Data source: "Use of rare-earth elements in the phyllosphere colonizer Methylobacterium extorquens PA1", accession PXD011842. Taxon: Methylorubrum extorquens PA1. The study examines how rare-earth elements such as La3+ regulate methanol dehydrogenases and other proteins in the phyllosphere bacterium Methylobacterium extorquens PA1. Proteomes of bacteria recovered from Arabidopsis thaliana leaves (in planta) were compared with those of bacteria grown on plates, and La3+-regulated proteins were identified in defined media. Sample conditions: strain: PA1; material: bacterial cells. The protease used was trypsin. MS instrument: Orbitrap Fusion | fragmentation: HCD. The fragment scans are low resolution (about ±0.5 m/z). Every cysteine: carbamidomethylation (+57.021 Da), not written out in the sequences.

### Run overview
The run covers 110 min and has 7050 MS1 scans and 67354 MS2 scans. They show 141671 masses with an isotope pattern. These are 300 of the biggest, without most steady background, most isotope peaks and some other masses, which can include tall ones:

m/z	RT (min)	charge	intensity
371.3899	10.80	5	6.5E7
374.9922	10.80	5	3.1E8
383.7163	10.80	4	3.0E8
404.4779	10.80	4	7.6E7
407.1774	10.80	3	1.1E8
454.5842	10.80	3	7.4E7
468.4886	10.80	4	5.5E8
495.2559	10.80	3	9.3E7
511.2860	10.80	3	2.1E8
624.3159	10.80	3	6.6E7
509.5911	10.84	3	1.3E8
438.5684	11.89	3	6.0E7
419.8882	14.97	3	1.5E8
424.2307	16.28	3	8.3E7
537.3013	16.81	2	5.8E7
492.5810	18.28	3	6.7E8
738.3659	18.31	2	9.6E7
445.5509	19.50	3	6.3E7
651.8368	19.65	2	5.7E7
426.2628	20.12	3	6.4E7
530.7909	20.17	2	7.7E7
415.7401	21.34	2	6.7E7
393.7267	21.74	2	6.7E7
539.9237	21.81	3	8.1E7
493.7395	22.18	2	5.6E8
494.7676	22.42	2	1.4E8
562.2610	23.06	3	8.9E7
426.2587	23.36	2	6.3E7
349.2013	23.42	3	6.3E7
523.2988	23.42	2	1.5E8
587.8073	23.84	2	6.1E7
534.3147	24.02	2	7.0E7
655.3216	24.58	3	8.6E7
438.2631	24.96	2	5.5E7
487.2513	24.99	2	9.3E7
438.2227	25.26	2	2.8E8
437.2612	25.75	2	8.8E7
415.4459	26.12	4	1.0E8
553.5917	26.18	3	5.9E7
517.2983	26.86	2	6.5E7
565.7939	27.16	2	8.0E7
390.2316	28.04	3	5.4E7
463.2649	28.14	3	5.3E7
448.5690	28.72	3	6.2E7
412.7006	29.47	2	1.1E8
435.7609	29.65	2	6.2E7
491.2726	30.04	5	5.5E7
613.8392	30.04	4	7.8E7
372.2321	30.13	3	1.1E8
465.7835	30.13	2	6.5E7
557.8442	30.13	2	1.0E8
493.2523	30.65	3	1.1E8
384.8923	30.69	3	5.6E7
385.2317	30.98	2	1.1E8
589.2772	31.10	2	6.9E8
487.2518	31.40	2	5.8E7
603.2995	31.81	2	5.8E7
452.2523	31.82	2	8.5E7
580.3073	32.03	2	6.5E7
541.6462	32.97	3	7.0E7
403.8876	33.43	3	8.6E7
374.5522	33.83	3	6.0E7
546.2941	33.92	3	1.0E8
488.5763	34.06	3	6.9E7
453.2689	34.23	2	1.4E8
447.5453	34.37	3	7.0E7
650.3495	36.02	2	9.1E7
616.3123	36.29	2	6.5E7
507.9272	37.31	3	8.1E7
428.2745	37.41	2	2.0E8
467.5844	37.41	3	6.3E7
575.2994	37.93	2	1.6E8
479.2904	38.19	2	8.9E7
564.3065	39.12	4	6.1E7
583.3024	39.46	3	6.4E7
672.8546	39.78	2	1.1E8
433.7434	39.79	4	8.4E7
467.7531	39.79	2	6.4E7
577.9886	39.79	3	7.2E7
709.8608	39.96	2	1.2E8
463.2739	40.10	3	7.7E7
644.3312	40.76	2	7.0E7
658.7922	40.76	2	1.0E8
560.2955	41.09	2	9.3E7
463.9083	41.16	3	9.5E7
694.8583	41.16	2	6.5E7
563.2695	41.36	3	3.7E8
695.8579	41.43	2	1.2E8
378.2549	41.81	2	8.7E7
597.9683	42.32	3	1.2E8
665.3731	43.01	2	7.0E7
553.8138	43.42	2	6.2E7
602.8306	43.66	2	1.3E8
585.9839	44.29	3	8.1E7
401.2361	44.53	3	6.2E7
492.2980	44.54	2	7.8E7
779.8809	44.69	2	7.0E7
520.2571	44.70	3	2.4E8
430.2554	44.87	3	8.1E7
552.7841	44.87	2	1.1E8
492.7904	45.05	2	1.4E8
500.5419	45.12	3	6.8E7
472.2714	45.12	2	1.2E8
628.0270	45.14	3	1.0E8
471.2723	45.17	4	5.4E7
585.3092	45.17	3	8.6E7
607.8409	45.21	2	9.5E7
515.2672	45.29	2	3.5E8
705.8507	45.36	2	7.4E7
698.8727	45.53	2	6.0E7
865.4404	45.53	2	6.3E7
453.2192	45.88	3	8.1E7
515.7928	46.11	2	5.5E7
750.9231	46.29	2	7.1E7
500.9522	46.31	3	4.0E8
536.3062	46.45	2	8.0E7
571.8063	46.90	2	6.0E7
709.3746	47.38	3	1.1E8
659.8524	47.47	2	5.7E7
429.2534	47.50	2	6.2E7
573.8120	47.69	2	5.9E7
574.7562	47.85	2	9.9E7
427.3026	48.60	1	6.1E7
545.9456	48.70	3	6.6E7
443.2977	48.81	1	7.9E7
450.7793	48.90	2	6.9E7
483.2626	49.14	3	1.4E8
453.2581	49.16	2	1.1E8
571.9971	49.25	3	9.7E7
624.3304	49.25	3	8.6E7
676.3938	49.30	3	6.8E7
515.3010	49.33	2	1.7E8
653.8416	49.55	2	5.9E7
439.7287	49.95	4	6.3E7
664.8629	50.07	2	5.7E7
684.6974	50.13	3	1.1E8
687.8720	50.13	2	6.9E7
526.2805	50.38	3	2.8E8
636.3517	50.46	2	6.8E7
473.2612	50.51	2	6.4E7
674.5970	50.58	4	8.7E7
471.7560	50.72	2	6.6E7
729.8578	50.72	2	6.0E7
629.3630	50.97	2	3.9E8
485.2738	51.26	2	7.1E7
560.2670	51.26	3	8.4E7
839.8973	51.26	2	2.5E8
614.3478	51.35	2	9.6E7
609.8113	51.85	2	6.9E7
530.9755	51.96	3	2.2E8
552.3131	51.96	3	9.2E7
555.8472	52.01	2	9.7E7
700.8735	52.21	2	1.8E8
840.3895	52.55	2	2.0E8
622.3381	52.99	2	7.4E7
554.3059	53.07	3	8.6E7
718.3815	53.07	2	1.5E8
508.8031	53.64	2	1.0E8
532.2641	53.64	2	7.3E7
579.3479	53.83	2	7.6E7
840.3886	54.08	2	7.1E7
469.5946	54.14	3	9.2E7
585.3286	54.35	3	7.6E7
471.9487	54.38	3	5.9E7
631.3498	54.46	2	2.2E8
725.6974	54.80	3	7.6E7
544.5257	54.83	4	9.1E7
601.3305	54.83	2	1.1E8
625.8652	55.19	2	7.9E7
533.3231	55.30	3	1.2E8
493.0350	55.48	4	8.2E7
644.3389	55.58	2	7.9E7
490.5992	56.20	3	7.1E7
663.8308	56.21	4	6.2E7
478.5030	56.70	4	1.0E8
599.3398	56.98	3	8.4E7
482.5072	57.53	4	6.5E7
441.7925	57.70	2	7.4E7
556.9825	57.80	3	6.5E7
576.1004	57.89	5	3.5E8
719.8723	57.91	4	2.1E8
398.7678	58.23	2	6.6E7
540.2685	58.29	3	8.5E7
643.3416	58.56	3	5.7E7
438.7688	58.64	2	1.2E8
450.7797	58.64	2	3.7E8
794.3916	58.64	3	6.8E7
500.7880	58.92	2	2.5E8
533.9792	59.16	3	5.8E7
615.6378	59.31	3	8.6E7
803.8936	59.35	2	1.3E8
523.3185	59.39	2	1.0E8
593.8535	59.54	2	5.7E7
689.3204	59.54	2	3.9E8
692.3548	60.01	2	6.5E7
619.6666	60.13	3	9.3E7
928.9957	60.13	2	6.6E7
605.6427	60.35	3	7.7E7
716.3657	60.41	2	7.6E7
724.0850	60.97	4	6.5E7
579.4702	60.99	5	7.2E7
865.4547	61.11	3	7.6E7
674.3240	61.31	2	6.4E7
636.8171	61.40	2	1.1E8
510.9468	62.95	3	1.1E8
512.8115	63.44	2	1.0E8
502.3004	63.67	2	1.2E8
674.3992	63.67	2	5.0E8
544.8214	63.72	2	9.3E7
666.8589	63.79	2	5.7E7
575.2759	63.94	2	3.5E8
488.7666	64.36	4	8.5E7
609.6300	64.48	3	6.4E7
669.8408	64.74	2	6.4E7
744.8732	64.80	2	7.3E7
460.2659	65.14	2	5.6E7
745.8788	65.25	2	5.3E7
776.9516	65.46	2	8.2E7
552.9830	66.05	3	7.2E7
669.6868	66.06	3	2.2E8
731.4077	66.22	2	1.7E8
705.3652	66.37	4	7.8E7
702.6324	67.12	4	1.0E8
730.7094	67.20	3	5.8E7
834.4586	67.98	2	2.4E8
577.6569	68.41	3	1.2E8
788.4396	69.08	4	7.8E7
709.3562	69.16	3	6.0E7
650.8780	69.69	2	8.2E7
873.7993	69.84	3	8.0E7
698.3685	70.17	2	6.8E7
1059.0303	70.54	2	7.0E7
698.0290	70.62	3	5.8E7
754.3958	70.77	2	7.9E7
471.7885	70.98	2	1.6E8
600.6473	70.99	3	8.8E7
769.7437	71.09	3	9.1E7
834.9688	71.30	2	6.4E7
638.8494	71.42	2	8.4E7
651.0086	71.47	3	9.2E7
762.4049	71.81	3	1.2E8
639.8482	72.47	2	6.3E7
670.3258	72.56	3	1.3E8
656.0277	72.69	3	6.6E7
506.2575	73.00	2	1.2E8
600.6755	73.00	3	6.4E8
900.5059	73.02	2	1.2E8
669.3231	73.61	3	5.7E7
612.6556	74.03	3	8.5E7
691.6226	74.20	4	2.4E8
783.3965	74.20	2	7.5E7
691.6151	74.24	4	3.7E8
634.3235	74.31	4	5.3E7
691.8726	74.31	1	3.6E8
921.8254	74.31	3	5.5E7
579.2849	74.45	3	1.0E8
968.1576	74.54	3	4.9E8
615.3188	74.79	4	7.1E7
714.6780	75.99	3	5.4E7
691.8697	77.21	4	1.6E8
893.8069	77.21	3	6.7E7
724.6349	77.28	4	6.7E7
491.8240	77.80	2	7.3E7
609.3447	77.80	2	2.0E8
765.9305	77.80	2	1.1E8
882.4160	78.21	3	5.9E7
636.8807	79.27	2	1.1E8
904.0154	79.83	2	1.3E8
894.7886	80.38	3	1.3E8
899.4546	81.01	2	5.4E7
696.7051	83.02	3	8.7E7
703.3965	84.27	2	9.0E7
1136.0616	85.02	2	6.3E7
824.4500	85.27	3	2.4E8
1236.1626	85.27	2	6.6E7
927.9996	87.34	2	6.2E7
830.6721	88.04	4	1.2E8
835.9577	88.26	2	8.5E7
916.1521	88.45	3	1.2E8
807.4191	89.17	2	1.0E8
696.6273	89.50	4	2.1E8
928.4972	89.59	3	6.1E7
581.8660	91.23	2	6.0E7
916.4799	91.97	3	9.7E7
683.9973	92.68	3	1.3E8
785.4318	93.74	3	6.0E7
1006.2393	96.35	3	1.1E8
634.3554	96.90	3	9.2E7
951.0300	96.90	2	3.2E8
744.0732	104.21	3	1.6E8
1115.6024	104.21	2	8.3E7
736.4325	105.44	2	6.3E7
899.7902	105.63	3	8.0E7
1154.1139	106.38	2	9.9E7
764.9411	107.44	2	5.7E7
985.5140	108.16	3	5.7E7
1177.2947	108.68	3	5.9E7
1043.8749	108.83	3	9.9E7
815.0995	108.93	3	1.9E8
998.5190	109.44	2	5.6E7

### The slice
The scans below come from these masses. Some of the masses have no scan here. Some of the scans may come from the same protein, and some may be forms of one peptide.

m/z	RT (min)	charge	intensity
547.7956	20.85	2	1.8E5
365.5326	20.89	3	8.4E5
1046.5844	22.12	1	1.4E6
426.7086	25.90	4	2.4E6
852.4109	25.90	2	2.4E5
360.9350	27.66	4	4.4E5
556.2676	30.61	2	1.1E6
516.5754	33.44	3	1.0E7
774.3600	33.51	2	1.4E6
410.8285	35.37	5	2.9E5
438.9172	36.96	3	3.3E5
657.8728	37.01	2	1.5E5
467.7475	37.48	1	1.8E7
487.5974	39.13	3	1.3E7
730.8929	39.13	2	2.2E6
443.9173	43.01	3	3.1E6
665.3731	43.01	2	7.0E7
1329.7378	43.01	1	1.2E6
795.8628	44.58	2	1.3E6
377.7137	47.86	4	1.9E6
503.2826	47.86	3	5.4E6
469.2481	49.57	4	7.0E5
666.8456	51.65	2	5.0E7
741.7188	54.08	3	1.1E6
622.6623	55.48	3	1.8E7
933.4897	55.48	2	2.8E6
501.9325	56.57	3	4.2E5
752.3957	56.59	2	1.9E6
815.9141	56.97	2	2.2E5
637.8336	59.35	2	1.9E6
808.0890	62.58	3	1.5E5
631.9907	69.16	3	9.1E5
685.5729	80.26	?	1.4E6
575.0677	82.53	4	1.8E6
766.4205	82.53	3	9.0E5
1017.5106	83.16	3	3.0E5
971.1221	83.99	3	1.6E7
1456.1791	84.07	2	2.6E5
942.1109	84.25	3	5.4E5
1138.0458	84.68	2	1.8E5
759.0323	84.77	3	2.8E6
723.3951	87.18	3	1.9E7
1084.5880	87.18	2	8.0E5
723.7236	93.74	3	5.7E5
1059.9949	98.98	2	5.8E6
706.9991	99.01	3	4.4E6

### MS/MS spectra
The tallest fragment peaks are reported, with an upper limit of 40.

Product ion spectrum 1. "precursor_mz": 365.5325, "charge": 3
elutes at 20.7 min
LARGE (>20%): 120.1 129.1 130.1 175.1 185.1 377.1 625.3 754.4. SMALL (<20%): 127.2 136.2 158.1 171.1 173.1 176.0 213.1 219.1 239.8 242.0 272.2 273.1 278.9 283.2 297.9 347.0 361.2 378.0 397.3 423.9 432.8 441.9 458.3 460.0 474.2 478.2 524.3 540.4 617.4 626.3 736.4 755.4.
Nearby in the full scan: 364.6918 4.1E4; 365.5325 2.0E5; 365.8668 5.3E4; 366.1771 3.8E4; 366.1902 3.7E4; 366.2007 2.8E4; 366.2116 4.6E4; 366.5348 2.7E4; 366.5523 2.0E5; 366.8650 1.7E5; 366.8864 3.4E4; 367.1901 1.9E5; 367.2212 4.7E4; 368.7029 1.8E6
Proposed peptide: VLKETFSDR (high, 99%)
Fragment annotation: [(120.1, "immonium F"), (158.1, "y1-NH3"), (171.1, "b3++"), (175.1, "y1"), (185.1, "a2"), (213.1, "b2"), (272.2, "y2-H2O"), (377.1, "y3"), (432.8, "y7-H2O++"), (441.9, "y7++"), (524.3, "y4"), (625.3, "y5"), (626.3, "y5 M+1"), (754.4, "y6"), (755.4, "y6 M+1")]

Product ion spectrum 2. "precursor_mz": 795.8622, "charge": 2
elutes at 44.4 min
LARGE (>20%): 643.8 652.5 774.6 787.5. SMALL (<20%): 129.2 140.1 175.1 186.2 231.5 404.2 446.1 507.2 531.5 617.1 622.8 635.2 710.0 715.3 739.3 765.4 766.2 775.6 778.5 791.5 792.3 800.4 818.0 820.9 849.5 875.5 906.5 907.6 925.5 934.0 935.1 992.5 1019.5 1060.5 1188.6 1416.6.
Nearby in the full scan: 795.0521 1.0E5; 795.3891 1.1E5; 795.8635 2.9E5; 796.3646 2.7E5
Proposed peptide: (carb)-EDQRIDMEQVER (medium, 80%); alternatively something else (very low, 20%)
Fragment annotation: [(175.1, "y1"), (531.5, "y4"), (652.5, "y10++"), (710.0, "y11++"), (791.5, "y6"), (792.3, "y6 M+1"), (800.4, "b6"), (906.5, "y7"), (907.6, "y7 M+1"), (1019.5, "y8"), (1060.5, "b8"), (1188.6, "b9"), (1416.6, "b11")]

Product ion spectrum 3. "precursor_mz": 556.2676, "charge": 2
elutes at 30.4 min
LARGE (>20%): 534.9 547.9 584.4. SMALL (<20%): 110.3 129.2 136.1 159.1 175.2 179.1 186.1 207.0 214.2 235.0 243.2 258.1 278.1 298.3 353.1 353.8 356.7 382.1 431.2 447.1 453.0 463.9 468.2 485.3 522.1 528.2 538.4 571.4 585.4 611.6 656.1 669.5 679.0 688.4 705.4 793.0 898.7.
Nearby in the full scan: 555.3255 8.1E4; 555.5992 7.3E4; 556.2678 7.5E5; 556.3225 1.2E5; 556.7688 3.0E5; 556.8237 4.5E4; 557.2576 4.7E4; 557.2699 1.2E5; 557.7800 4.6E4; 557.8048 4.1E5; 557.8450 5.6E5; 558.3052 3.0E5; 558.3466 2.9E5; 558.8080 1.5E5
Proposed peptide: (carb)-YAEGYPGRR (fairly high, 90%)
Fragment annotation: [(136.1, "immonium Y"), (175.2, "y1"), (179.1, "a1"), (207.0, "b1"), (243.2, "y4++"), (278.1, "b2"), (353.1, "y6++"), (463.9, "b4"), (468.2, "y4-NH3"), (485.3, "y4"), (688.4, "y6-NH3"), (705.4, "y6")]

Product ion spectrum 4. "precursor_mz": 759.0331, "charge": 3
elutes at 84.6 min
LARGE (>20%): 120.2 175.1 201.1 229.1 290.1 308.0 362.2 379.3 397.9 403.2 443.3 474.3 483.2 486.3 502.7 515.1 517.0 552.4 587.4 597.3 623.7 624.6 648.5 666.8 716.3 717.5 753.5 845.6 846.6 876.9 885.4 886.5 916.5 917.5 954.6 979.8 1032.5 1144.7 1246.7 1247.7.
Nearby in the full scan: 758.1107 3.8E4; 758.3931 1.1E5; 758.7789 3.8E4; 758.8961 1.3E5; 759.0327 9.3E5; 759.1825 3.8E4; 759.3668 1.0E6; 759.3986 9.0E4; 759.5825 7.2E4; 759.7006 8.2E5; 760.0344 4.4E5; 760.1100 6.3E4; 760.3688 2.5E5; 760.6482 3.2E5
Proposed peptide: RYYGGCQFVDIAEELAIDR (high, 99%)
Fragment annotation: [(120.2, "immonium F"), (175.1, "y1"), (290.1, "y2"), (379.3, "b6++"), (403.2, "y3"), (443.3, "b7++"), (474.3, "y4"), (483.2, "b3"), (515.1, "y9++"), (517.0, "b8++"), (587.4, "y5"), (597.3, "b5"), (623.7, "b10++"), (716.3, "y6"), (845.6, "y7"), (846.6, "y7 M+1"), (885.4, "b7"), (886.5, "b7 M+1"), (916.5, "y8"), (1032.5, "b8"), (1144.7, "y10"), (1246.7, "b10"), (1247.7, "b10 M+1")]

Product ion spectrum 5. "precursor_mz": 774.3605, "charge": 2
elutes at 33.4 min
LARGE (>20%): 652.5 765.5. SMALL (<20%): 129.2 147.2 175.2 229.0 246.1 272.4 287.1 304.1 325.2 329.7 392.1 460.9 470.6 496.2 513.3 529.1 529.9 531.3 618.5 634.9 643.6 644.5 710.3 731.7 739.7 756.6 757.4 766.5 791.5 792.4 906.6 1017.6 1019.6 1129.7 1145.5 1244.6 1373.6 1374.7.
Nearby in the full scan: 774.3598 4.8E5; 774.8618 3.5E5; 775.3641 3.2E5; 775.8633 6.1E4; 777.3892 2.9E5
Proposed peptide: EDQRIDMEQVER (high, 99%)
Fragment annotation: [(175.2, "y1"), (513.3, "y4-H2O"), (531.3, "y4"), (643.6, "y10-H2O++"), (652.5, "y10++"), (757.4, "b6"), (765.5, "precursor-H2O++"), (791.5, "y6"), (792.4, "y6 M+1"), (906.6, "y7"), (1017.6, "b8"), (1019.6, "y8"), (1145.5, "b9"), (1244.6, "b10"), (1373.6, "b11"), (1374.7, "b11 M+1")]

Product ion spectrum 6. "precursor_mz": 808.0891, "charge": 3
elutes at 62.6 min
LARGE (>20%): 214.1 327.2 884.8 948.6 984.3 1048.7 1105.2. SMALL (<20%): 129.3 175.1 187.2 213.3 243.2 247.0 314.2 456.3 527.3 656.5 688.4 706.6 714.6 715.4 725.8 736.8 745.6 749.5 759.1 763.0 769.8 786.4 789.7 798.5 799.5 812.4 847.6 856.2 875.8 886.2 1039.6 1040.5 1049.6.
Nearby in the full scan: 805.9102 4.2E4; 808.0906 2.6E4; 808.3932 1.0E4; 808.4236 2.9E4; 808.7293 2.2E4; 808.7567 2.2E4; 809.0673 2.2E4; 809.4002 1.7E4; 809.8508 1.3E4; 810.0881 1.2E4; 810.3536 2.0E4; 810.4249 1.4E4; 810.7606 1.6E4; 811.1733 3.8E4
Proposed peptide: (carb)-AVLEAQGSVLTNKYAEGYPGRR (fairly high, 85%); alternatively something else (very low, 15%)
Fragment annotation: [(175.1, "y1"), (214.1, "b2"), (243.2, "y4++"), (314.2, "y2-NH3"), (327.2, "b3"), (456.3, "b4"), (527.3, "b5"), (688.4, "y6-NH3"), (706.6, "y12++"), (763.0, "y13++"), (786.4, "b15-NH3++ or b15-H2O++"), (812.4, "y14++"), (856.2, "y15++"), (884.8, "y16++"), (948.6, "y17++"), (984.3, "y18++"), (1039.6, "y19-H2O++"), (1048.7, "y19++"), (1105.2, "y20++")]

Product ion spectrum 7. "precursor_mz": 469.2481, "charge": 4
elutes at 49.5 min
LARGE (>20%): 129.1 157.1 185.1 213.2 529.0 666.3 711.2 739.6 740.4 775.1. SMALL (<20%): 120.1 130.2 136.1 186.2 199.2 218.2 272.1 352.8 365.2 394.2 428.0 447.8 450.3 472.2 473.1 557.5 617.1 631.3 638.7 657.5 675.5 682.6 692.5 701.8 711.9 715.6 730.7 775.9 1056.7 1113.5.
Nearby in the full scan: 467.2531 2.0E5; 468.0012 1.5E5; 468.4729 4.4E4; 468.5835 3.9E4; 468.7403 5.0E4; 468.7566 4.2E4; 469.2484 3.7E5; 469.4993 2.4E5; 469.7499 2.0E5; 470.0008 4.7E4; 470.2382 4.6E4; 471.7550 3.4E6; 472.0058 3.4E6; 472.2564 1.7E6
Proposed peptide: VIIAGGSGYPRHWDFAK (high, 99%)
Fragment annotation: [(120.1, "immonium F"), (129.1, "y1-H2O"), (136.1, "immonium Y"), (185.1, "a2"), (199.2, "b4++"), (213.2, "b2"), (218.2, "y2"), (365.2, "y3"), (529.0, "y8++"), (638.7, "y10++"), (666.3, "y5"), (682.6, "y11++"), (701.8, "y12-H2O++"), (711.2, "y12++"), (739.6, "y13++"), (775.1, "y14++"), (1056.7, "y8")]

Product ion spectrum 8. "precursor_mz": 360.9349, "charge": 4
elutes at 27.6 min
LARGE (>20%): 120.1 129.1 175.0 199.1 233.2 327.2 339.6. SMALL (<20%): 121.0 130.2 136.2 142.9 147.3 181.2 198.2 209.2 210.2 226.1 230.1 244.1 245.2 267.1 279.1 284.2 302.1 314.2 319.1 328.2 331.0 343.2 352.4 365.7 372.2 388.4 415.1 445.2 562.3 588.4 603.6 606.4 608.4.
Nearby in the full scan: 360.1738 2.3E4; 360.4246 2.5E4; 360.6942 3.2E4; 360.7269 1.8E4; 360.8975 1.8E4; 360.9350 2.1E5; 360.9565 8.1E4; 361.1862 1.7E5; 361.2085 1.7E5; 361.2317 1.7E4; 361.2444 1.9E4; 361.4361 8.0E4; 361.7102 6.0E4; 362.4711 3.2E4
Proposed peptide: not identified

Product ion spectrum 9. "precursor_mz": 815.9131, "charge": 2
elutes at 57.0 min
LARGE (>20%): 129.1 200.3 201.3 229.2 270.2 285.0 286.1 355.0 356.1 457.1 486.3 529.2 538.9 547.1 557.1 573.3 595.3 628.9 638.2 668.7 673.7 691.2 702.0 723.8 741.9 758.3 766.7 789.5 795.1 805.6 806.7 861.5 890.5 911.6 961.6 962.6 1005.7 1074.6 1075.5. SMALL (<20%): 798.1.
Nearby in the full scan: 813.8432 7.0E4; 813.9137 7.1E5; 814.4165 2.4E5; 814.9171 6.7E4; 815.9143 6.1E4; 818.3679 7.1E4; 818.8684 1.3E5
Proposed peptide: DLGAEALATGHYVASR (high, 99%)
Fragment annotation: [(201.3, "a2"), (229.2, "b2"), (286.1, "b3"), (486.3, "b5"), (529.2, "a6 or y10-H2O++"), (557.1, "b6"), (573.3, "y11++"), (595.3, "y5"), (638.2, "y12++"), (673.7, "y13++"), (702.0, "y14++"), (789.5, "y7"), (806.7, "precursor-H2O++"), (890.5, "y8"), (961.6, "y9"), (962.6, "y9 M+1"), (1074.6, "y10"), (1075.5, "y10 M+1")]

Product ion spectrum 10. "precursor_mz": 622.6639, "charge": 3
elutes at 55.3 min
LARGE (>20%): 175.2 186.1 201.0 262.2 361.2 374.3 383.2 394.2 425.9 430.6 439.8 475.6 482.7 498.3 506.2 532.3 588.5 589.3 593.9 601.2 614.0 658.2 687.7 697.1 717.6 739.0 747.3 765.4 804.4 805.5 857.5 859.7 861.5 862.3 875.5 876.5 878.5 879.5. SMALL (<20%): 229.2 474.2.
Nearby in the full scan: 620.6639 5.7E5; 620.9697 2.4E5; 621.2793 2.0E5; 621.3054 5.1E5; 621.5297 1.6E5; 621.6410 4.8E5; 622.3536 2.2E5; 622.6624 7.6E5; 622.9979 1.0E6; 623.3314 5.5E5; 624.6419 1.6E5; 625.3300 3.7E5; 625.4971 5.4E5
Proposed peptide: QQHEIELIASENIVSR (high, 99%)
Fragment annotation: [(175.2, "y1"), (229.2, "a2"), (262.2, "y2"), (361.2, "y3"), (383.2, "b6++"), (394.2, "b3"), (439.8, "b7++"), (474.2, "y4"), (506.2, "b4-NH3"), (532.3, "b9++"), (588.5, "y5"), (589.3, "y5 M+1"), (697.1, "b12++"), (717.6, "y6"), (747.3, "b6-H2O"), (765.4, "b6"), (804.4, "y7"), (857.5, "y8-H2O"), (861.5, "b7-NH3"), (862.3, "b7-NH3 M+1"), (875.5, "y8"), (878.5, "b7"), (879.5, "b7 M+1")]

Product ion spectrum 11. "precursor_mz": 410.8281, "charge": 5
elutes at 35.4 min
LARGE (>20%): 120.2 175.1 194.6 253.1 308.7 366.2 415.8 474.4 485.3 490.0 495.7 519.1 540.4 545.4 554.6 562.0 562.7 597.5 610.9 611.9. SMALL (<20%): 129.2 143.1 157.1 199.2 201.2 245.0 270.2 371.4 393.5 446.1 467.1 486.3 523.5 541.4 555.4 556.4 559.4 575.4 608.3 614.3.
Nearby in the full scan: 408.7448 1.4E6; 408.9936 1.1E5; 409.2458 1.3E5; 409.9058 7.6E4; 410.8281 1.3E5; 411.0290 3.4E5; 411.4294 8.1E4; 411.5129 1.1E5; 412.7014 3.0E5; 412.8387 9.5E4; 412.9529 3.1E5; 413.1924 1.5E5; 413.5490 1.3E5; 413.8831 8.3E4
Proposed peptide: LRPEATRPGEIVDLDGRR (high, 99%)
Fragment annotation: [(175.1, "y1"), (194.6, "y3++"), (270.2, "b2"), (308.7, "y5++"), (366.2, "y6++"), (415.8, "y7++"), (485.3, "y4-H2O"), (490.0, "b9++"), (519.1, "y14+++"), (545.4, "b10-H2O++"), (554.6, "b10++"), (610.9, "b11++")]

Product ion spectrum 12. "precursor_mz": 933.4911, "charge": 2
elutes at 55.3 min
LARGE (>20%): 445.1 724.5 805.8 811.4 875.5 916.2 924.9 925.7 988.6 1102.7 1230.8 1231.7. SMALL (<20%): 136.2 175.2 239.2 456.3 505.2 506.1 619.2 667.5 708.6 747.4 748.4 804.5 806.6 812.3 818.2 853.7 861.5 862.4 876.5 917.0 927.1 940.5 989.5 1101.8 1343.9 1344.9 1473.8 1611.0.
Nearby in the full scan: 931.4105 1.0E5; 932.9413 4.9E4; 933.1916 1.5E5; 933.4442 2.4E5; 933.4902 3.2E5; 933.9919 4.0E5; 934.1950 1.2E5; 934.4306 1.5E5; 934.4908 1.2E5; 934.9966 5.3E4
Same neutral mass as scan 10, in a different charge state and at about the same time. The peaks in common include that scan's y1, y7 and y8.
Proposed peptide: QQHEIELIASENIVSR (high, 99%)
Fragment annotation: [(175.2, "y1"), (239.2, "b2-H2O"), (456.3, "y4-H2O"), (505.2, "b4-H2O"), (506.1, "b4-NH3"), (619.2, "b5-NH3"), (747.4, "b6-H2O"), (748.4, "b6-NH3"), (804.5, "y7"), (805.8, "y14++"), (861.5, "b7-NH3"), (875.5, "y8"), (876.5, "y8 M+1"), (924.9, "precursor-H2O++"), (988.6, "y9"), (989.5, "y9 M+1"), (1101.8, "y10"), (1230.8, "y11"), (1343.9, "y12")]

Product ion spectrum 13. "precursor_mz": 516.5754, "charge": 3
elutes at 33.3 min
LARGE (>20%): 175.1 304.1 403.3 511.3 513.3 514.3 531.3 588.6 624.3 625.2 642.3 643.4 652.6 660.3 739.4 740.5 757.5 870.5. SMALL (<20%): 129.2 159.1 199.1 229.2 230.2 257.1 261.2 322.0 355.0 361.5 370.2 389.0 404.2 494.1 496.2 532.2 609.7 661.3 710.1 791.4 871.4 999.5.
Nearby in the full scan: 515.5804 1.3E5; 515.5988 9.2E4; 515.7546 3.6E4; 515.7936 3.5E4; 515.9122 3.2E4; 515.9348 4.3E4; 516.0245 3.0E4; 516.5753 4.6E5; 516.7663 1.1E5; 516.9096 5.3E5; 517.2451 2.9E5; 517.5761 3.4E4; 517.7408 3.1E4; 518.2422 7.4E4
The same neutral mass as scan 5, in a different charge state and at about the same time. The peaks in common include that scan's b6, y1, y4, y6 and y10++.
Proposed peptide: EDQRIDMEQVER (high, 99%)
Fragment annotation: [(175.1, "y1"), (304.1, "y2"), (403.3, "y3"), (404.2, "y3 M+1"), (513.3, "y4-H2O"), (514.3, "y4-NH3"), (531.3, "y4"), (532.2, "y4 M+1"), (588.6, "y9++"), (624.3, "b5-H2O"), (625.2, "b5-NH3"), (642.3, "b5"), (643.4, "y10-H2O++ or y5-NH3"), (652.6, "y10++"), (660.3, "y5"), (661.3, "y5 M+1"), (710.1, "y11++"), (739.4, "b6-H2O"), (740.5, "b6-H2O M+1"), (757.5, "b6"), (791.4, "y6"), (999.5, "b8-H2O")]

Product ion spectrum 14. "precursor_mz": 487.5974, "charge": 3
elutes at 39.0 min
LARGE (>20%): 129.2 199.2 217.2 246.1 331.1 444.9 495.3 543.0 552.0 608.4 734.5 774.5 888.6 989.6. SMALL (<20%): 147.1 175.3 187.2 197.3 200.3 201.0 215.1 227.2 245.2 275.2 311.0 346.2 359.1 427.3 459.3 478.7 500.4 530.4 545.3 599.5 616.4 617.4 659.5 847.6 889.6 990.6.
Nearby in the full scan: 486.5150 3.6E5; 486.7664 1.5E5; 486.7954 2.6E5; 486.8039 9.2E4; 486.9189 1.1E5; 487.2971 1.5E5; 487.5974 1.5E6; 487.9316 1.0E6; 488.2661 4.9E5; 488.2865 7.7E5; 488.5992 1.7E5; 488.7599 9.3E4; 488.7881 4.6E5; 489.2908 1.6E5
Proposed peptide: GGMILTNDEALAKK (high, 99%)
Fragment annotation: [(129.2, "y1-H2O"), (147.1, "y1"), (246.1, "b3"), (275.2, "y2"), (346.2, "y3"), (444.9, "y8++"), (459.3, "y4"), (495.3, "y9++"), (530.4, "y5"), (543.0, "y10-H2O++"), (552.0, "y10++"), (599.5, "y11-H2O++"), (608.4, "y11++"), (659.5, "y6"), (774.5, "y7"), (888.6, "y8"), (889.6, "y8 M+1"), (989.6, "y9"), (990.6, "y9 M+1")]

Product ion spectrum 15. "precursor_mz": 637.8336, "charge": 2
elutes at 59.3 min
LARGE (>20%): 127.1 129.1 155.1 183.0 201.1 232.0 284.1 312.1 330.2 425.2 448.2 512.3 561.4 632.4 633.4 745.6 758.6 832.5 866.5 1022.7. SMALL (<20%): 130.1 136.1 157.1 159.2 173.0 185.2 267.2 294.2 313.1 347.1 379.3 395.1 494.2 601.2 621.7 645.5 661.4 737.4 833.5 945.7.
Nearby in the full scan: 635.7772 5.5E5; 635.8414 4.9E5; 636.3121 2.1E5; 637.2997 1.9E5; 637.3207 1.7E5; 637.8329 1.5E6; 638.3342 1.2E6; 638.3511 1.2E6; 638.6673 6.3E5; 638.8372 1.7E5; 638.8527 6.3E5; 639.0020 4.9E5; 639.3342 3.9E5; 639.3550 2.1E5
Proposed peptide: EAELSIALTDGR (high, 99%)
Fragment annotation: [(157.1, "y1-H2O"), (173.0, "a2"), (201.1, "b2"), (232.0, "y2"), (312.1, "b3-H2O"), (330.2, "b3"), (347.1, "y3"), (425.2, "b4-H2O"), (448.2, "y4"), (512.3, "b5-H2O"), (561.4, "y5"), (632.4, "y6"), (633.4, "y6 M+1"), (745.6, "y7"), (832.5, "y8"), (833.5, "y8 M+1"), (945.7, "y9")]

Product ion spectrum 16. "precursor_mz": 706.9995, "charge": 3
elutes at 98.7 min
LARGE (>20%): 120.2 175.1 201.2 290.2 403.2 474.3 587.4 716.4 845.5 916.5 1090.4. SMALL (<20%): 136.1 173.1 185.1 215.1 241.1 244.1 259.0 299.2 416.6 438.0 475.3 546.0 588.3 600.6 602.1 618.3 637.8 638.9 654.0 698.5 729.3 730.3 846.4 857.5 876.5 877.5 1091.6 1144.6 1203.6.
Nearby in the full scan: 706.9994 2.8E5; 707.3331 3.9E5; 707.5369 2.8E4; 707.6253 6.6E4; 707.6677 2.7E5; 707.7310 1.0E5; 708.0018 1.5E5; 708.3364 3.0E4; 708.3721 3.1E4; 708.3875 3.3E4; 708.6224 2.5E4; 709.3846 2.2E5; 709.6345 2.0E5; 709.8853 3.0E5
Against scan 4, the neutral mass is about 156.10 Da lighter. The peaks in common include that scan's y2, y3, y4, y5, y6, y7, y8 and y10. Moved by the same mass, divided by the ion's charge: that scan's b7 to 729.3 (b6 here), b8 to 876.5 (b7 here), b10 to 1090.4 (b9 here), b10++ to 546.0 (b9++ here).
Proposed peptide: YYGGCQFVDIAEELAIDR (high, 99%)
Fragment annotation: [(120.2, "immonium F"), (136.1, "immonium Y"), (175.1, "y1"), (290.2, "y2"), (299.2, "a2"), (403.2, "y3"), (474.3, "y4"), (475.3, "y4 M+1"), (546.0, "b9++"), (587.4, "y5"), (588.3, "y5 M+1"), (637.8, "b11++"), (698.5, "y6-H2O"), (716.4, "y6"), (729.3, "b6"), (730.3, "b6 M+1"), (845.5, "y7"), (846.4, "y7 M+1"), (876.5, "b7"), (916.5, "y8"), (1090.4, "b9"), (1091.6, "b9 M+1"), (1144.6, "y10"), (1203.6, "b10")]

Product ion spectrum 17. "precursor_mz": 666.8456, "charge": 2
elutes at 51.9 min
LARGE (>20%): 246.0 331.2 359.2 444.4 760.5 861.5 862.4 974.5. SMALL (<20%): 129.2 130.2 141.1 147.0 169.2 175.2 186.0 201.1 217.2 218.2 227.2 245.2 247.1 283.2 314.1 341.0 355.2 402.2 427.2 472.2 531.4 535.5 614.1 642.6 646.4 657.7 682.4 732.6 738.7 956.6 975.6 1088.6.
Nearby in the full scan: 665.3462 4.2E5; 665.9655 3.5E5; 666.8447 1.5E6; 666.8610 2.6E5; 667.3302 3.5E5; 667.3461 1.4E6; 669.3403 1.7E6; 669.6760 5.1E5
Against scan 14, the neutral mass is about 128.09 Da lighter. Recurring here: scan 14's b3 and y1. Shifted by that mass: that scan's y4 to 331.2 (y3 here), y5 to 402.2 (y4 here), y6 to 531.4 (y5 here), y7 to 646.4 (y6 here), y8 to 760.5 (y7 here).
Proposed peptide: GGMILTNDEALAK (high, 99%)
Fragment annotation: [(129.2, "y1-H2O"), (130.2, "y1-NH3"), (147.0, "y1"), (201.1, "y2-NH3"), (218.2, "y2 or a3"), (246.0, "b3"), (331.2, "y3"), (341.0, "b4-H2O"), (359.2, "b4"), (402.2, "y4"), (444.4, "a5"), (472.2, "b5"), (531.4, "y5"), (535.5, "y10-H2O++"), (646.4, "y6"), (657.7, "precursor-H2O++"), (760.5, "y7"), (861.5, "y8"), (862.4, "y8 M+1"), (956.6, "y9-H2O"), (974.5, "y9"), (975.6, "y9 M+1")]

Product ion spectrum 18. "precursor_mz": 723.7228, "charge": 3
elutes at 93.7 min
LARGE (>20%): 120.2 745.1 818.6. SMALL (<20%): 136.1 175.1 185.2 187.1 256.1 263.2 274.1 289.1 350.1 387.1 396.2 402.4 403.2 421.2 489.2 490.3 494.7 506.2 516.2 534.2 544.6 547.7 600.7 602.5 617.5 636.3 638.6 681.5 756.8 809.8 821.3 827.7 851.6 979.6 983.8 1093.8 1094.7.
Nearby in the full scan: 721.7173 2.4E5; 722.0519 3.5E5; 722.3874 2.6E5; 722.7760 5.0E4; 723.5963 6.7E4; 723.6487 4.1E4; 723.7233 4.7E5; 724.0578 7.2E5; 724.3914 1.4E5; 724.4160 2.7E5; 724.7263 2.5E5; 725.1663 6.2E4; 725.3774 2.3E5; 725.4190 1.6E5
Proposed peptide: FN(deam)SAIFPGLQGGPLMHVIAAK (high, 98%)
Fragment annotation: [(120.2, "immonium F"), (263.2, "b2"), (289.1, "y3"), (350.1, "b3"), (402.4, "y4"), (421.2, "b4"), (490.3, "y9++"), (506.2, "a5"), (516.2, "b5-H2O"), (534.2, "b5"), (547.7, "y11++"), (638.6, "y6"), (681.5, "b6"), (745.1, "y15++"), (818.6, "y16++"), (979.6, "y9"), (1093.8, "y11"), (1094.7, "y11 M+1")]

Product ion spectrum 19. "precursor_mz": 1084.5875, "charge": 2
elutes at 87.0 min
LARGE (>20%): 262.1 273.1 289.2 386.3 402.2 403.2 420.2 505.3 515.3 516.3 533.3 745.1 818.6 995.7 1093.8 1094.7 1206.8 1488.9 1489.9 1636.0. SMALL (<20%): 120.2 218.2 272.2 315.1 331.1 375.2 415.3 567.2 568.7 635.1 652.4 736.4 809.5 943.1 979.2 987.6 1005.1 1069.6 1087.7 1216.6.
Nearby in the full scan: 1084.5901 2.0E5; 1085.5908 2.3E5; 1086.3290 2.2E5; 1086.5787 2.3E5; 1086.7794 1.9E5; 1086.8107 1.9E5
Relative to scan 18, this peptide measures about 0.99 Da lighter. The peaks in common include that scan's y3, y11, y15++ and y16++.
Proposed peptide: FNSAIFPGLQGGPLMHVIAAK (fairly high, 90%)
Fragment annotation: [(218.2, "y2"), (262.1, "b2"), (272.2, "y3-NH3"), (289.2, "y3"), (331.1, "b3-H2O"), (402.2, "b4-H2O or y4"), (420.2, "b4"), (505.3, "a5"), (515.3, "b5-H2O"), (533.3, "b5"), (652.4, "a6"), (745.1, "y15++"), (818.6, "y16++"), (1093.8, "y11"), (1094.7, "y11 M+1"), (1488.9, "y15"), (1489.9, "y15 M+1"), (1636.0, "y16")]

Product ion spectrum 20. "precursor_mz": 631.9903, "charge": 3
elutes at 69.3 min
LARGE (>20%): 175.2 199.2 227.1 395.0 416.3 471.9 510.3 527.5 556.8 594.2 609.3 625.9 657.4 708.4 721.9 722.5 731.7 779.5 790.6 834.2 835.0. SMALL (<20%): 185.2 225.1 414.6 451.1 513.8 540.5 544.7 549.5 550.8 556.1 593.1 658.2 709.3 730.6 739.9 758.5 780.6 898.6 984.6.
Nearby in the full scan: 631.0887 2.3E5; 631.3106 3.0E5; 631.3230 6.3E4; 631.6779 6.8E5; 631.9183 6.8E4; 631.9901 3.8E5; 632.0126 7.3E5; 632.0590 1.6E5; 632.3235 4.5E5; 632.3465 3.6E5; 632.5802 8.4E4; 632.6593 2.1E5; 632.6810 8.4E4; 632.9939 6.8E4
Proposed peptide: LLATDQDASSLAVVDGYR (fairly high, 90%)
Fragment annotation: [(175.2, "y1"), (199.2, "a2"), (227.1, "b2"), (510.3, "y4"), (549.5, "b11-H2O++"), (594.2, "b12++"), (609.3, "y5"), (708.4, "y6"), (709.3, "y6 M+1"), (779.5, "y7"), (780.6, "y7 M+1"), (834.2, "y16++"), (984.6, "b10-H2O")]

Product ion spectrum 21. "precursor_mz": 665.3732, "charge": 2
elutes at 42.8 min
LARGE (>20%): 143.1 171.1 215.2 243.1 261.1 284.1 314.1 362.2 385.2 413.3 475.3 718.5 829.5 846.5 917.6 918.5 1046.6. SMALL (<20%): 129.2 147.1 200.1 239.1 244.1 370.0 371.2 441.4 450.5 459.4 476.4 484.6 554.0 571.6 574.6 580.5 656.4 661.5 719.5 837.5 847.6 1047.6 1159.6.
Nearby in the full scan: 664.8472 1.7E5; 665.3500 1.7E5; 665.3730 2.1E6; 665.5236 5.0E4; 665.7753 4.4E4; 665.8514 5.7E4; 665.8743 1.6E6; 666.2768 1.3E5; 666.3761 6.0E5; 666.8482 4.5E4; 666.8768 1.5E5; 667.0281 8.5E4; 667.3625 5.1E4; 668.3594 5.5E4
Proposed peptide: AVLEAQGSVLTNK (high, 99%)
Fragment annotation: [(129.2, "y1-H2O"), (143.1, "a2"), (147.1, "y1"), (171.1, "b2"), (243.1, "y2-H2O"), (261.1, "y2"), (284.1, "b3"), (362.2, "y3"), (385.2, "a4"), (413.3, "b4"), (450.5, "y9-H2O++"), (459.4, "y9++"), (475.3, "y4"), (476.4, "y4 M+1"), (571.6, "y11-H2O++"), (574.6, "y5"), (580.5, "y11++"), (656.4, "precursor-H2O++"), (661.5, "y6"), (718.5, "y7"), (719.5, "y7 M+1"), (829.5, "y8-NH3"), (837.5, "b9-H2O"), (846.5, "y8"), (847.6, "y8 M+1"), (917.6, "y9"), (918.5, "y9 M+1"), (1046.6, "y10"), (1047.6, "y10 M+1"), (1159.6, "y11")]

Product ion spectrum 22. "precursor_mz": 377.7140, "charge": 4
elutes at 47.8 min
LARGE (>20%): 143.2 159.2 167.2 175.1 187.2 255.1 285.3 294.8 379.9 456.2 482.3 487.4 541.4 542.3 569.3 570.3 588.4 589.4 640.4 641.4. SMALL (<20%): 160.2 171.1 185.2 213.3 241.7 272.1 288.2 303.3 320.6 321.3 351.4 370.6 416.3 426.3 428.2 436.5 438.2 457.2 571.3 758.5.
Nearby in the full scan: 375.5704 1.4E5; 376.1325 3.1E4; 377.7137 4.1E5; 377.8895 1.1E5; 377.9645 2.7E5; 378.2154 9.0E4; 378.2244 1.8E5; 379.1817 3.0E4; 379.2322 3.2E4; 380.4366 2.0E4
Proposed peptide: DRPSILSVASGHLR (high, 99%)
Fragment annotation: [(175.1, "y1"), (185.2, "b3++"), (213.3, "y3++"), (255.1, "b2-NH3"), (272.1, "b2"), (285.3, "b5++ or y5++"), (288.2, "y2"), (428.2, "a4"), (438.2, "b4-H2O"), (456.2, "b4"), (457.2, "b4 M+1"), (482.3, "y4"), (541.4, "a5"), (569.3, "y5 or b5"), (640.4, "y6"), (641.4, "y6 M+1")]

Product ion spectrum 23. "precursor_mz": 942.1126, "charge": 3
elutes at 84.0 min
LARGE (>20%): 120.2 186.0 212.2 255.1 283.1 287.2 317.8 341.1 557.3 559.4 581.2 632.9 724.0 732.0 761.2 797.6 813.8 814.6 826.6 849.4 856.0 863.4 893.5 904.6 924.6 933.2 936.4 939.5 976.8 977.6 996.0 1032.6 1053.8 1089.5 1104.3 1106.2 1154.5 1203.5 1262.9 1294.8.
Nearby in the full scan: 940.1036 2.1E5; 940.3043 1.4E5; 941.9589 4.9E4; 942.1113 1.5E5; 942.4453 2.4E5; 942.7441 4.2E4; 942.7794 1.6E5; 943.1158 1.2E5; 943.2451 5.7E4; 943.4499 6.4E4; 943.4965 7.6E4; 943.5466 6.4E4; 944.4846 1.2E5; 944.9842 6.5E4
Proposed peptide: AGTATDTTDLDSFFSAHLAETDPEIAK (fairly high, 90%)
Fragment annotation: [(120.2, "immonium F"), (557.3, "y5"), (559.4, "y15+++"), (936.4, "precursor-H2O+++"), (939.5, "y17++"), (996.0, "y18++"), (1053.8, "y19++"), (1104.3, "y20++"), (1154.5, "y21++"), (1262.9, "y23++"), (1294.8, "y12")]

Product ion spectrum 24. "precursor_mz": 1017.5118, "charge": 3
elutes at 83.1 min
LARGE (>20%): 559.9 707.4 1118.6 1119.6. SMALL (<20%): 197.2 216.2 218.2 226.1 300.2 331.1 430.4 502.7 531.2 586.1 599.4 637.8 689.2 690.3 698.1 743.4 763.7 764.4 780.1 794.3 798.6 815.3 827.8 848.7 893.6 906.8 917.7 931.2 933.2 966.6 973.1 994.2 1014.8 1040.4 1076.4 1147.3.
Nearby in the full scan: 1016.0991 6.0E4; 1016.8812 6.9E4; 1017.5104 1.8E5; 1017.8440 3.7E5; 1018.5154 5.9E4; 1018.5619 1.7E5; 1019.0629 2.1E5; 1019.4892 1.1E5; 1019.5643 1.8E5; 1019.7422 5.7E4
Proposed peptide: ELGLAVADKADSQDICFVPQGGYADVIAK (fairly high, 90%)
Fragment annotation: [(218.2, "y2"), (300.2, "b3"), (331.1, "y3"), (430.4, "y4"), (559.9, "y11++"), (586.1, "b12++"), (599.4, "y6-NH3"), (707.4, "b14++"), (764.4, "b15++"), (893.6, "y9"), (917.7, "b17++"), (1118.6, "y11"), (1119.6, "y11 M+1")]

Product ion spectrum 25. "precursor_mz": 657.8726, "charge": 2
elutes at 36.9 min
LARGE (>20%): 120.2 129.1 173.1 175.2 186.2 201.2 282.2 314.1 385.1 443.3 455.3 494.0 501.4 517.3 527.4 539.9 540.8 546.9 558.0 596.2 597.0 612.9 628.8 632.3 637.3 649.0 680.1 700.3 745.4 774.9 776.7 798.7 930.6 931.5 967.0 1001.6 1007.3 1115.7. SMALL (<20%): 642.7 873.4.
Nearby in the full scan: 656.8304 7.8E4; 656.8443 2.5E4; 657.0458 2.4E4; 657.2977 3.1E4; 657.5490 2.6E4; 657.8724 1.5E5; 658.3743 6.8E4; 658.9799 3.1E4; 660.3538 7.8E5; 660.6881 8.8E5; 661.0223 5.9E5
Proposed peptide: SILAGKIDEAAAR (high, 99%)
Fragment annotation: [(173.1, "a2"), (175.2, "y1"), (201.2, "b2"), (314.1, "b3"), (501.4, "y10++"), (517.3, "y5"), (558.0, "y11++"), (632.3, "y6"), (649.0, "precursor-H2O++"), (745.4, "y7"), (873.4, "y8"), (930.6, "y9"), (931.5, "y9 M+1"), (1001.6, "y10")]

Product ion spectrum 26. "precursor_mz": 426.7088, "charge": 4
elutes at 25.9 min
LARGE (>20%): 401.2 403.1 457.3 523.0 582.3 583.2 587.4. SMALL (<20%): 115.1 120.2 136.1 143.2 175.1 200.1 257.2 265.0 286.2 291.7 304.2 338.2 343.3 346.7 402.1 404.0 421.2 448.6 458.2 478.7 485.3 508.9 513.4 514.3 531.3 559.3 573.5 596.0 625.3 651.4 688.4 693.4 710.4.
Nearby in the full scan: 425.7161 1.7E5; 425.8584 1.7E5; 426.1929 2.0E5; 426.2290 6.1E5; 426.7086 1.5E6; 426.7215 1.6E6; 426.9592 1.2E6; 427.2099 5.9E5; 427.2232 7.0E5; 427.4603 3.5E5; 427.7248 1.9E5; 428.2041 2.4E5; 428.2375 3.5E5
Relative to scan 13, this peptide measures about 156.10 Da heavier. The peaks in common include that scan's y1, y2, y3 and y4.
Proposed peptide: REDQRIDMEQVER (high, 99%)
Fragment annotation: [(175.1, "y1"), (265.0, "b4++"), (304.2, "y2"), (401.2, "b3"), (402.1, "b3 M+1"), (403.1, "y3"), (404.0, "y3 M+1"), (457.3, "b7++"), (523.0, "b8++"), (531.3, "y4"), (587.4, "b9++"), (651.4, "b10++")]

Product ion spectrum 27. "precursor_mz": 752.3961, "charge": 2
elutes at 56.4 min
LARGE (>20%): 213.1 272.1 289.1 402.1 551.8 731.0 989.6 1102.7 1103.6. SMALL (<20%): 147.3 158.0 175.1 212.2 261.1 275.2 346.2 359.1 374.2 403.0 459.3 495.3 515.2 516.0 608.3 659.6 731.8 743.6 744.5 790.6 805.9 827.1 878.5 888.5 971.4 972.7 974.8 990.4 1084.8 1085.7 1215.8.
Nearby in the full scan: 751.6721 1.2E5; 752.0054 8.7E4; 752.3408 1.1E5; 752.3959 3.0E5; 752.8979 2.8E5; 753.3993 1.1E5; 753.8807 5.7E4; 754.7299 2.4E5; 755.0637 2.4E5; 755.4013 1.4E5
Relative to scan 14, the neutral mass is about 43.01 Da heavier. The peaks in common include scan 14's y3, y4, y6, y8, y9, y9++, y10++ and y11++. Shifted by that mass: that scan's b3 to 289.1.
Proposed peptide: (carb)-GGMILTNDEALAKK (fairly high, 90%)
Fragment annotation: [(147.3, "y1"), (158.0, "b2"), (261.1, "a3"), (275.2, "y2"), (289.1, "b3"), (346.2, "y3"), (374.2, "a4"), (402.1, "b4"), (403.0, "b4 M+1"), (459.3, "y4"), (495.3, "y9++"), (515.2, "b5"), (551.8, "y10++"), (608.3, "y11++"), (659.6, "y6"), (743.6, "precursor-H2O++"), (888.5, "y8"), (972.7, "y9-NH3"), (989.6, "y9"), (990.4, "y9 M+1"), (1084.8, "y10-H2O"), (1085.7, "y10-H2O M+1"), (1102.7, "y10"), (1103.6, "y10 M+1"), (1215.8, "y11")]

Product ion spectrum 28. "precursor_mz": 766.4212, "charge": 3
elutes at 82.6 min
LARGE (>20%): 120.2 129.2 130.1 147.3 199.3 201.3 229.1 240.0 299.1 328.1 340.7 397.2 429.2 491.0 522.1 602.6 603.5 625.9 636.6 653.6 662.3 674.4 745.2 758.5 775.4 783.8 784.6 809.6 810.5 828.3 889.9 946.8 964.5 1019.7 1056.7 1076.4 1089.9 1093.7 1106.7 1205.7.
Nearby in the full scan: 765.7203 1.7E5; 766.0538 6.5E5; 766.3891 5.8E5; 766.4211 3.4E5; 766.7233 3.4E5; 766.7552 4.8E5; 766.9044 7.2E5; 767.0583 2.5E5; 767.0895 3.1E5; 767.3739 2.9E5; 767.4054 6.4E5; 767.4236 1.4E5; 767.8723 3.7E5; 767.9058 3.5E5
Proposed peptide: KFN(deam)SAIFPGLQGGPLMHVIAAK (very low, 35%); alternatively something else (medium, 65%)
Fragment annotation: [(120.2, "immonium F"), (129.2, "y1-H2O"), (147.3, "y1"), (240.0, "b4++"), (636.6, "y19+++"), (662.3, "b6"), (745.2, "y15++"), (809.6, "b7"), (889.9, "b17-H2O++"), (1076.4, "b10 or b21++"), (1093.7, "y11")]

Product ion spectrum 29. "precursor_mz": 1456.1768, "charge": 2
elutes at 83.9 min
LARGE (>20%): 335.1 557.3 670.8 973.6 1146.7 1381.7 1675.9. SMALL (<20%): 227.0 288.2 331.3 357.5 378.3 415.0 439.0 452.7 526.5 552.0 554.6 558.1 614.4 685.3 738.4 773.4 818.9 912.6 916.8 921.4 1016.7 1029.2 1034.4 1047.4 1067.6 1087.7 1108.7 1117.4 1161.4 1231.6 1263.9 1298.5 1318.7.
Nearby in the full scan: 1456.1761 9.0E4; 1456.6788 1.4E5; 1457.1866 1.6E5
Proposed peptide: SAGTATDTTDLDSFFSAHLAETDPEIAK (fairly high, 90%)
Fragment annotation: [(331.3, "y3"), (557.3, "y5"), (558.1, "y5 M+1"), (773.4, "y7"), (921.4, "b10"), (973.6, "y9"), (1034.4, "b11"), (1381.7, "y13"), (1675.9, "y15")]

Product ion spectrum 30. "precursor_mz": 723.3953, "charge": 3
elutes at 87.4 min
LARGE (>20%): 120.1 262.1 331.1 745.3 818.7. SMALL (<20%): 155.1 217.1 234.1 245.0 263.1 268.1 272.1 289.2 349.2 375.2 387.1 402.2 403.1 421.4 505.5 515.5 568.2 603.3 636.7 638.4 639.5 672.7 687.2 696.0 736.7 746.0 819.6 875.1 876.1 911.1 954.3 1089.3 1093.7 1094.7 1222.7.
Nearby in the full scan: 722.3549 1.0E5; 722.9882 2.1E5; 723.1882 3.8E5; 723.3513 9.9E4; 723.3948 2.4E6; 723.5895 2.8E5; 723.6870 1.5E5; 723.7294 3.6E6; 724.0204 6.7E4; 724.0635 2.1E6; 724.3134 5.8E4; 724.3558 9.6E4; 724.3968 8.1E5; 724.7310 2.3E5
Same neutral mass as scan 19, at another charge and at about the same time. Recurring here: scan 19's b2, y3, y11, y15++ and y16++.
Proposed peptide: FNSAIFPGLQGGPLMHVIAAK (high, 99%)
Fragment annotation: [(120.1, "immonium F"), (234.1, "a2"), (262.1, "b2"), (272.1, "y3-NH3"), (289.2, "y3"), (331.1, "b3-H2O"), (349.2, "b3"), (402.2, "y4 or b4-H2O"), (636.7, "y19+++"), (638.4, "y6"), (639.5, "y6 M+1"), (687.2, "y14-H2O++"), (745.3, "y15++"), (818.7, "y16++"), (875.1, "y17++ or b17-H2O++"), (954.3, "y19++"), (1093.7, "y11")]

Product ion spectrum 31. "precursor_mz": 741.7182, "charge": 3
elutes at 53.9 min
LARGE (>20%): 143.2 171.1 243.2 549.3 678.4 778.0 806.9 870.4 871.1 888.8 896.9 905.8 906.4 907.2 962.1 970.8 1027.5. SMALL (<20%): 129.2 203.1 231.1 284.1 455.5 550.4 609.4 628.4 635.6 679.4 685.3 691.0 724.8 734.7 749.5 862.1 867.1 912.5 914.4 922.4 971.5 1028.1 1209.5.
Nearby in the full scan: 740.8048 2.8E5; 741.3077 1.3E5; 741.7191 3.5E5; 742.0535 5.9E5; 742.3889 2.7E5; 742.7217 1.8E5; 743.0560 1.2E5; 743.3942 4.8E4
Compared with scan 21, this peptide measures about 893.40 Da heavier. Shared peaks include that scan's b2 and b3. Moved by the same mass, divided by the ion's charge: that scan's y9++ to 906.4 (y17++ here), y11++ to 1027.5 (y19++ here).
Proposed peptide: AVLEAQGSVLTNKYAEGYPGR (high, 99%)
Fragment annotation: [(143.2, "a2"), (171.1, "b2"), (284.1, "b3"), (549.3, "y5"), (550.4, "y5 M+1"), (628.4, "y11++"), (678.4, "y6"), (685.3, "y19+++ or y12++"), (734.7, "y13++"), (749.5, "y7"), (778.0, "y14++"), (870.4, "y16++"), (906.4, "y17++"), (912.5, "y8"), (970.8, "y18++"), (1027.5, "y19++")]

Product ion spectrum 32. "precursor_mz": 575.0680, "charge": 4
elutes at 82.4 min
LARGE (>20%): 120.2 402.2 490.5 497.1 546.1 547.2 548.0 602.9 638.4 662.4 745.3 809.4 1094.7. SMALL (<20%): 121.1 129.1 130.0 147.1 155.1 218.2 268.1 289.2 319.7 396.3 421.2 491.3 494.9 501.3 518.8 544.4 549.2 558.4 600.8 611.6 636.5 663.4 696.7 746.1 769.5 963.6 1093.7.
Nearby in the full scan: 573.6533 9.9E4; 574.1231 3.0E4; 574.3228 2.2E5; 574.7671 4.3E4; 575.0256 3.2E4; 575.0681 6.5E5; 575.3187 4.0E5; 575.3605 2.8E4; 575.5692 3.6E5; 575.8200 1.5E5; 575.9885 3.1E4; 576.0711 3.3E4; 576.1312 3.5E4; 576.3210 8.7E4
Relative to scan 18, the neutral mass is about 128.10 Da heavier. Shared peaks include scan 18's y3, y4, y6, y9++, y11 and y15++. Shifted by that mass, divided by the ion's charge: scan 18's b4 to 549.2 (b5 here), b5 to 662.4 (b6 here), b6 to 809.4 (b7 here), y11++ to 611.6 (y12++ here).
Proposed peptide: KFN(deam)SAIFPGLQGGPLMHVIAAK (fairly high, 90%)
Fragment annotation: [(120.2, "immonium F"), (129.1, "y1-H2O"), (147.1, "y1"), (218.2, "y2"), (289.2, "y3"), (319.7, "y6++"), (402.2, "y4"), (490.5, "y9++"), (497.1, "y15+++"), (501.3, "y5"), (518.8, "y10++"), (546.1, "y16+++"), (547.2, "y11++"), (549.2, "b5"), (602.9, "b11++"), (611.6, "y12++"), (636.5, "y19+++"), (638.4, "y6"), (662.4, "b6"), (663.4, "b6 M+1"), (696.7, "y14++"), (745.3, "y15++"), (769.5, "y7"), (809.4, "b7"), (963.6, "b9"), (1093.7, "y11")]

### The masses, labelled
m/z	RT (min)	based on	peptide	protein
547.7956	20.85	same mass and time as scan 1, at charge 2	VLKETFSDR	Methyltransferase type 12 (A0AAX3WAE4)
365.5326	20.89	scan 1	VLKETFSDR	Methyltransferase type 12 (A0AAX3WAE4)
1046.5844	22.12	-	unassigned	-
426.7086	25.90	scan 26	REDQRIDMEQVER	glyA
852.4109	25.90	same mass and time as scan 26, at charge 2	REDQRIDMEQVER	glyA
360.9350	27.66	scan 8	unassigned	-
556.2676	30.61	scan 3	(carb)-YAEGYPGRR	glyA
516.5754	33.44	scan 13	EDQRIDMEQVER	glyA
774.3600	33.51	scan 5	EDQRIDMEQVER	glyA
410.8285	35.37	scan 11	LRPEATRPGEIVDLDGRR	mnmA
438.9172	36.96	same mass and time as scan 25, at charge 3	SILAGKIDEAAAR	Methyltransferase type 12 (A0AAX3WAE4)
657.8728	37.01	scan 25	SILAGKIDEAAAR	Methyltransferase type 12 (A0AAX3WAE4)
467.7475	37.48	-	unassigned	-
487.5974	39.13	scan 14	GGMILTNDEALAKK	glyA
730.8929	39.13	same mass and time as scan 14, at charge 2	GGMILTNDEALAKK	glyA
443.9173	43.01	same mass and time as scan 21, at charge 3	AVLEAQGSVLTNK	glyA
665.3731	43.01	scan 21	AVLEAQGSVLTNK	glyA
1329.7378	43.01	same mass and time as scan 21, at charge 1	AVLEAQGSVLTNK	glyA
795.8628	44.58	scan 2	(carb)-EDQRIDMEQVER (uncertain)	glyA, if the peptide is right
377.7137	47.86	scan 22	DRPSILSVASGHLR	Methyltransferase type 12 (A0AAX3WAE4)
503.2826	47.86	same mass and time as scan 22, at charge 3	DRPSILSVASGHLR	Methyltransferase type 12 (A0AAX3WAE4)
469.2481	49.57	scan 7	VIIAGGSGYPRHWDFAK	glyA
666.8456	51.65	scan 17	GGMILTNDEALAK	glyA
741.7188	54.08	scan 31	AVLEAQGSVLTNKYAEGYPGR	glyA
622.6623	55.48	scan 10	QQHEIELIASENIVSR	glyA
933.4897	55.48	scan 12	QQHEIELIASENIVSR	glyA
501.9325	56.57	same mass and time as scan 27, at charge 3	(carb)-GGMILTNDEALAKK	glyA
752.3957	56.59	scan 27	(carb)-GGMILTNDEALAKK	glyA
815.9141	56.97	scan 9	DLGAEALATGHYVASR	mnmA
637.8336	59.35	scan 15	EAELSIALTDGR	Methyltransferase type 12 (A0AAX3WAE4)
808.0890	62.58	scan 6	(carb)-AVLEAQGSVLTNKYAEGYPGRR	glyA
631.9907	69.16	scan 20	LLATDQDASSLAVVDGYR	Methyltransferase type 12 (A0AAX3WAE4)
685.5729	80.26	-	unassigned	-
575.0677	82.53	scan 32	KFN(deam)SAIFPGLQGGPLMHVIAAK	glyA
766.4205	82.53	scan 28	KFN(deam)SAIFPGLQGGPLMHVIAAK (only a guess)	glyA, if the peptide is right
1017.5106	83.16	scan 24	ELGLAVADKADSQDICFVPQGGYADVIAK	mnmA
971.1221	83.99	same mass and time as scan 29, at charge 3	SAGTATDTTDLDSFFSAHLAETDPEIAK	glyA
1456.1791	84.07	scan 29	SAGTATDTTDLDSFFSAHLAETDPEIAK	glyA
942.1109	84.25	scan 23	AGTATDTTDLDSFFSAHLAETDPEIAK	glyA
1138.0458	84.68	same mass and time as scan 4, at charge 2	RYYGGCQFVDIAEELAIDR	glyA
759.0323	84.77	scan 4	RYYGGCQFVDIAEELAIDR	glyA
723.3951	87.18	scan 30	FNSAIFPGLQGGPLMHVIAAK	glyA
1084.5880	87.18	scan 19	FNSAIFPGLQGGPLMHVIAAK	glyA
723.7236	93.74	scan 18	FN(deam)SAIFPGLQGGPLMHVIAAK	glyA
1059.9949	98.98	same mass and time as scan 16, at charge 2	YYGGCQFVDIAEELAIDR	glyA
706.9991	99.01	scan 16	YYGGCQFVDIAEELAIDR	glyA

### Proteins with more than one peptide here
- Scans 1, 15, 20, 22 and 25: 5 peptides of Methyltransferase type 12 (KEC54_18475, A0AAX3WAE4, Methylorubrum extorquens). These scans cover residues 79-87, 170-182, 184-209 and 213-230 of its 355 residues.
- Scans 3, 4, 5, 6, 7, 10, 12, 13, 14, 16, 17, 18, 19, 21, 23, 26, 27, 29, 30, 31 and 32: 16 peptides of Serine hydroxymethyltransferase (glyA, A9VYW6, Methylorubrum extorquens). These scans cover residues 2-29, 38-93, 161-173, 182-198 and 249-283 of its 434 residues. Scans 2 and 28 may belong here too.
- Scans 9, 11 and 24: 3 peptides of tRNA-specific 2-thiouridylase MnmA (mnmA, A9W8W7, Methylorubrum extorquens). These scans cover residues 127-142 and 194-240 of its 385 residues.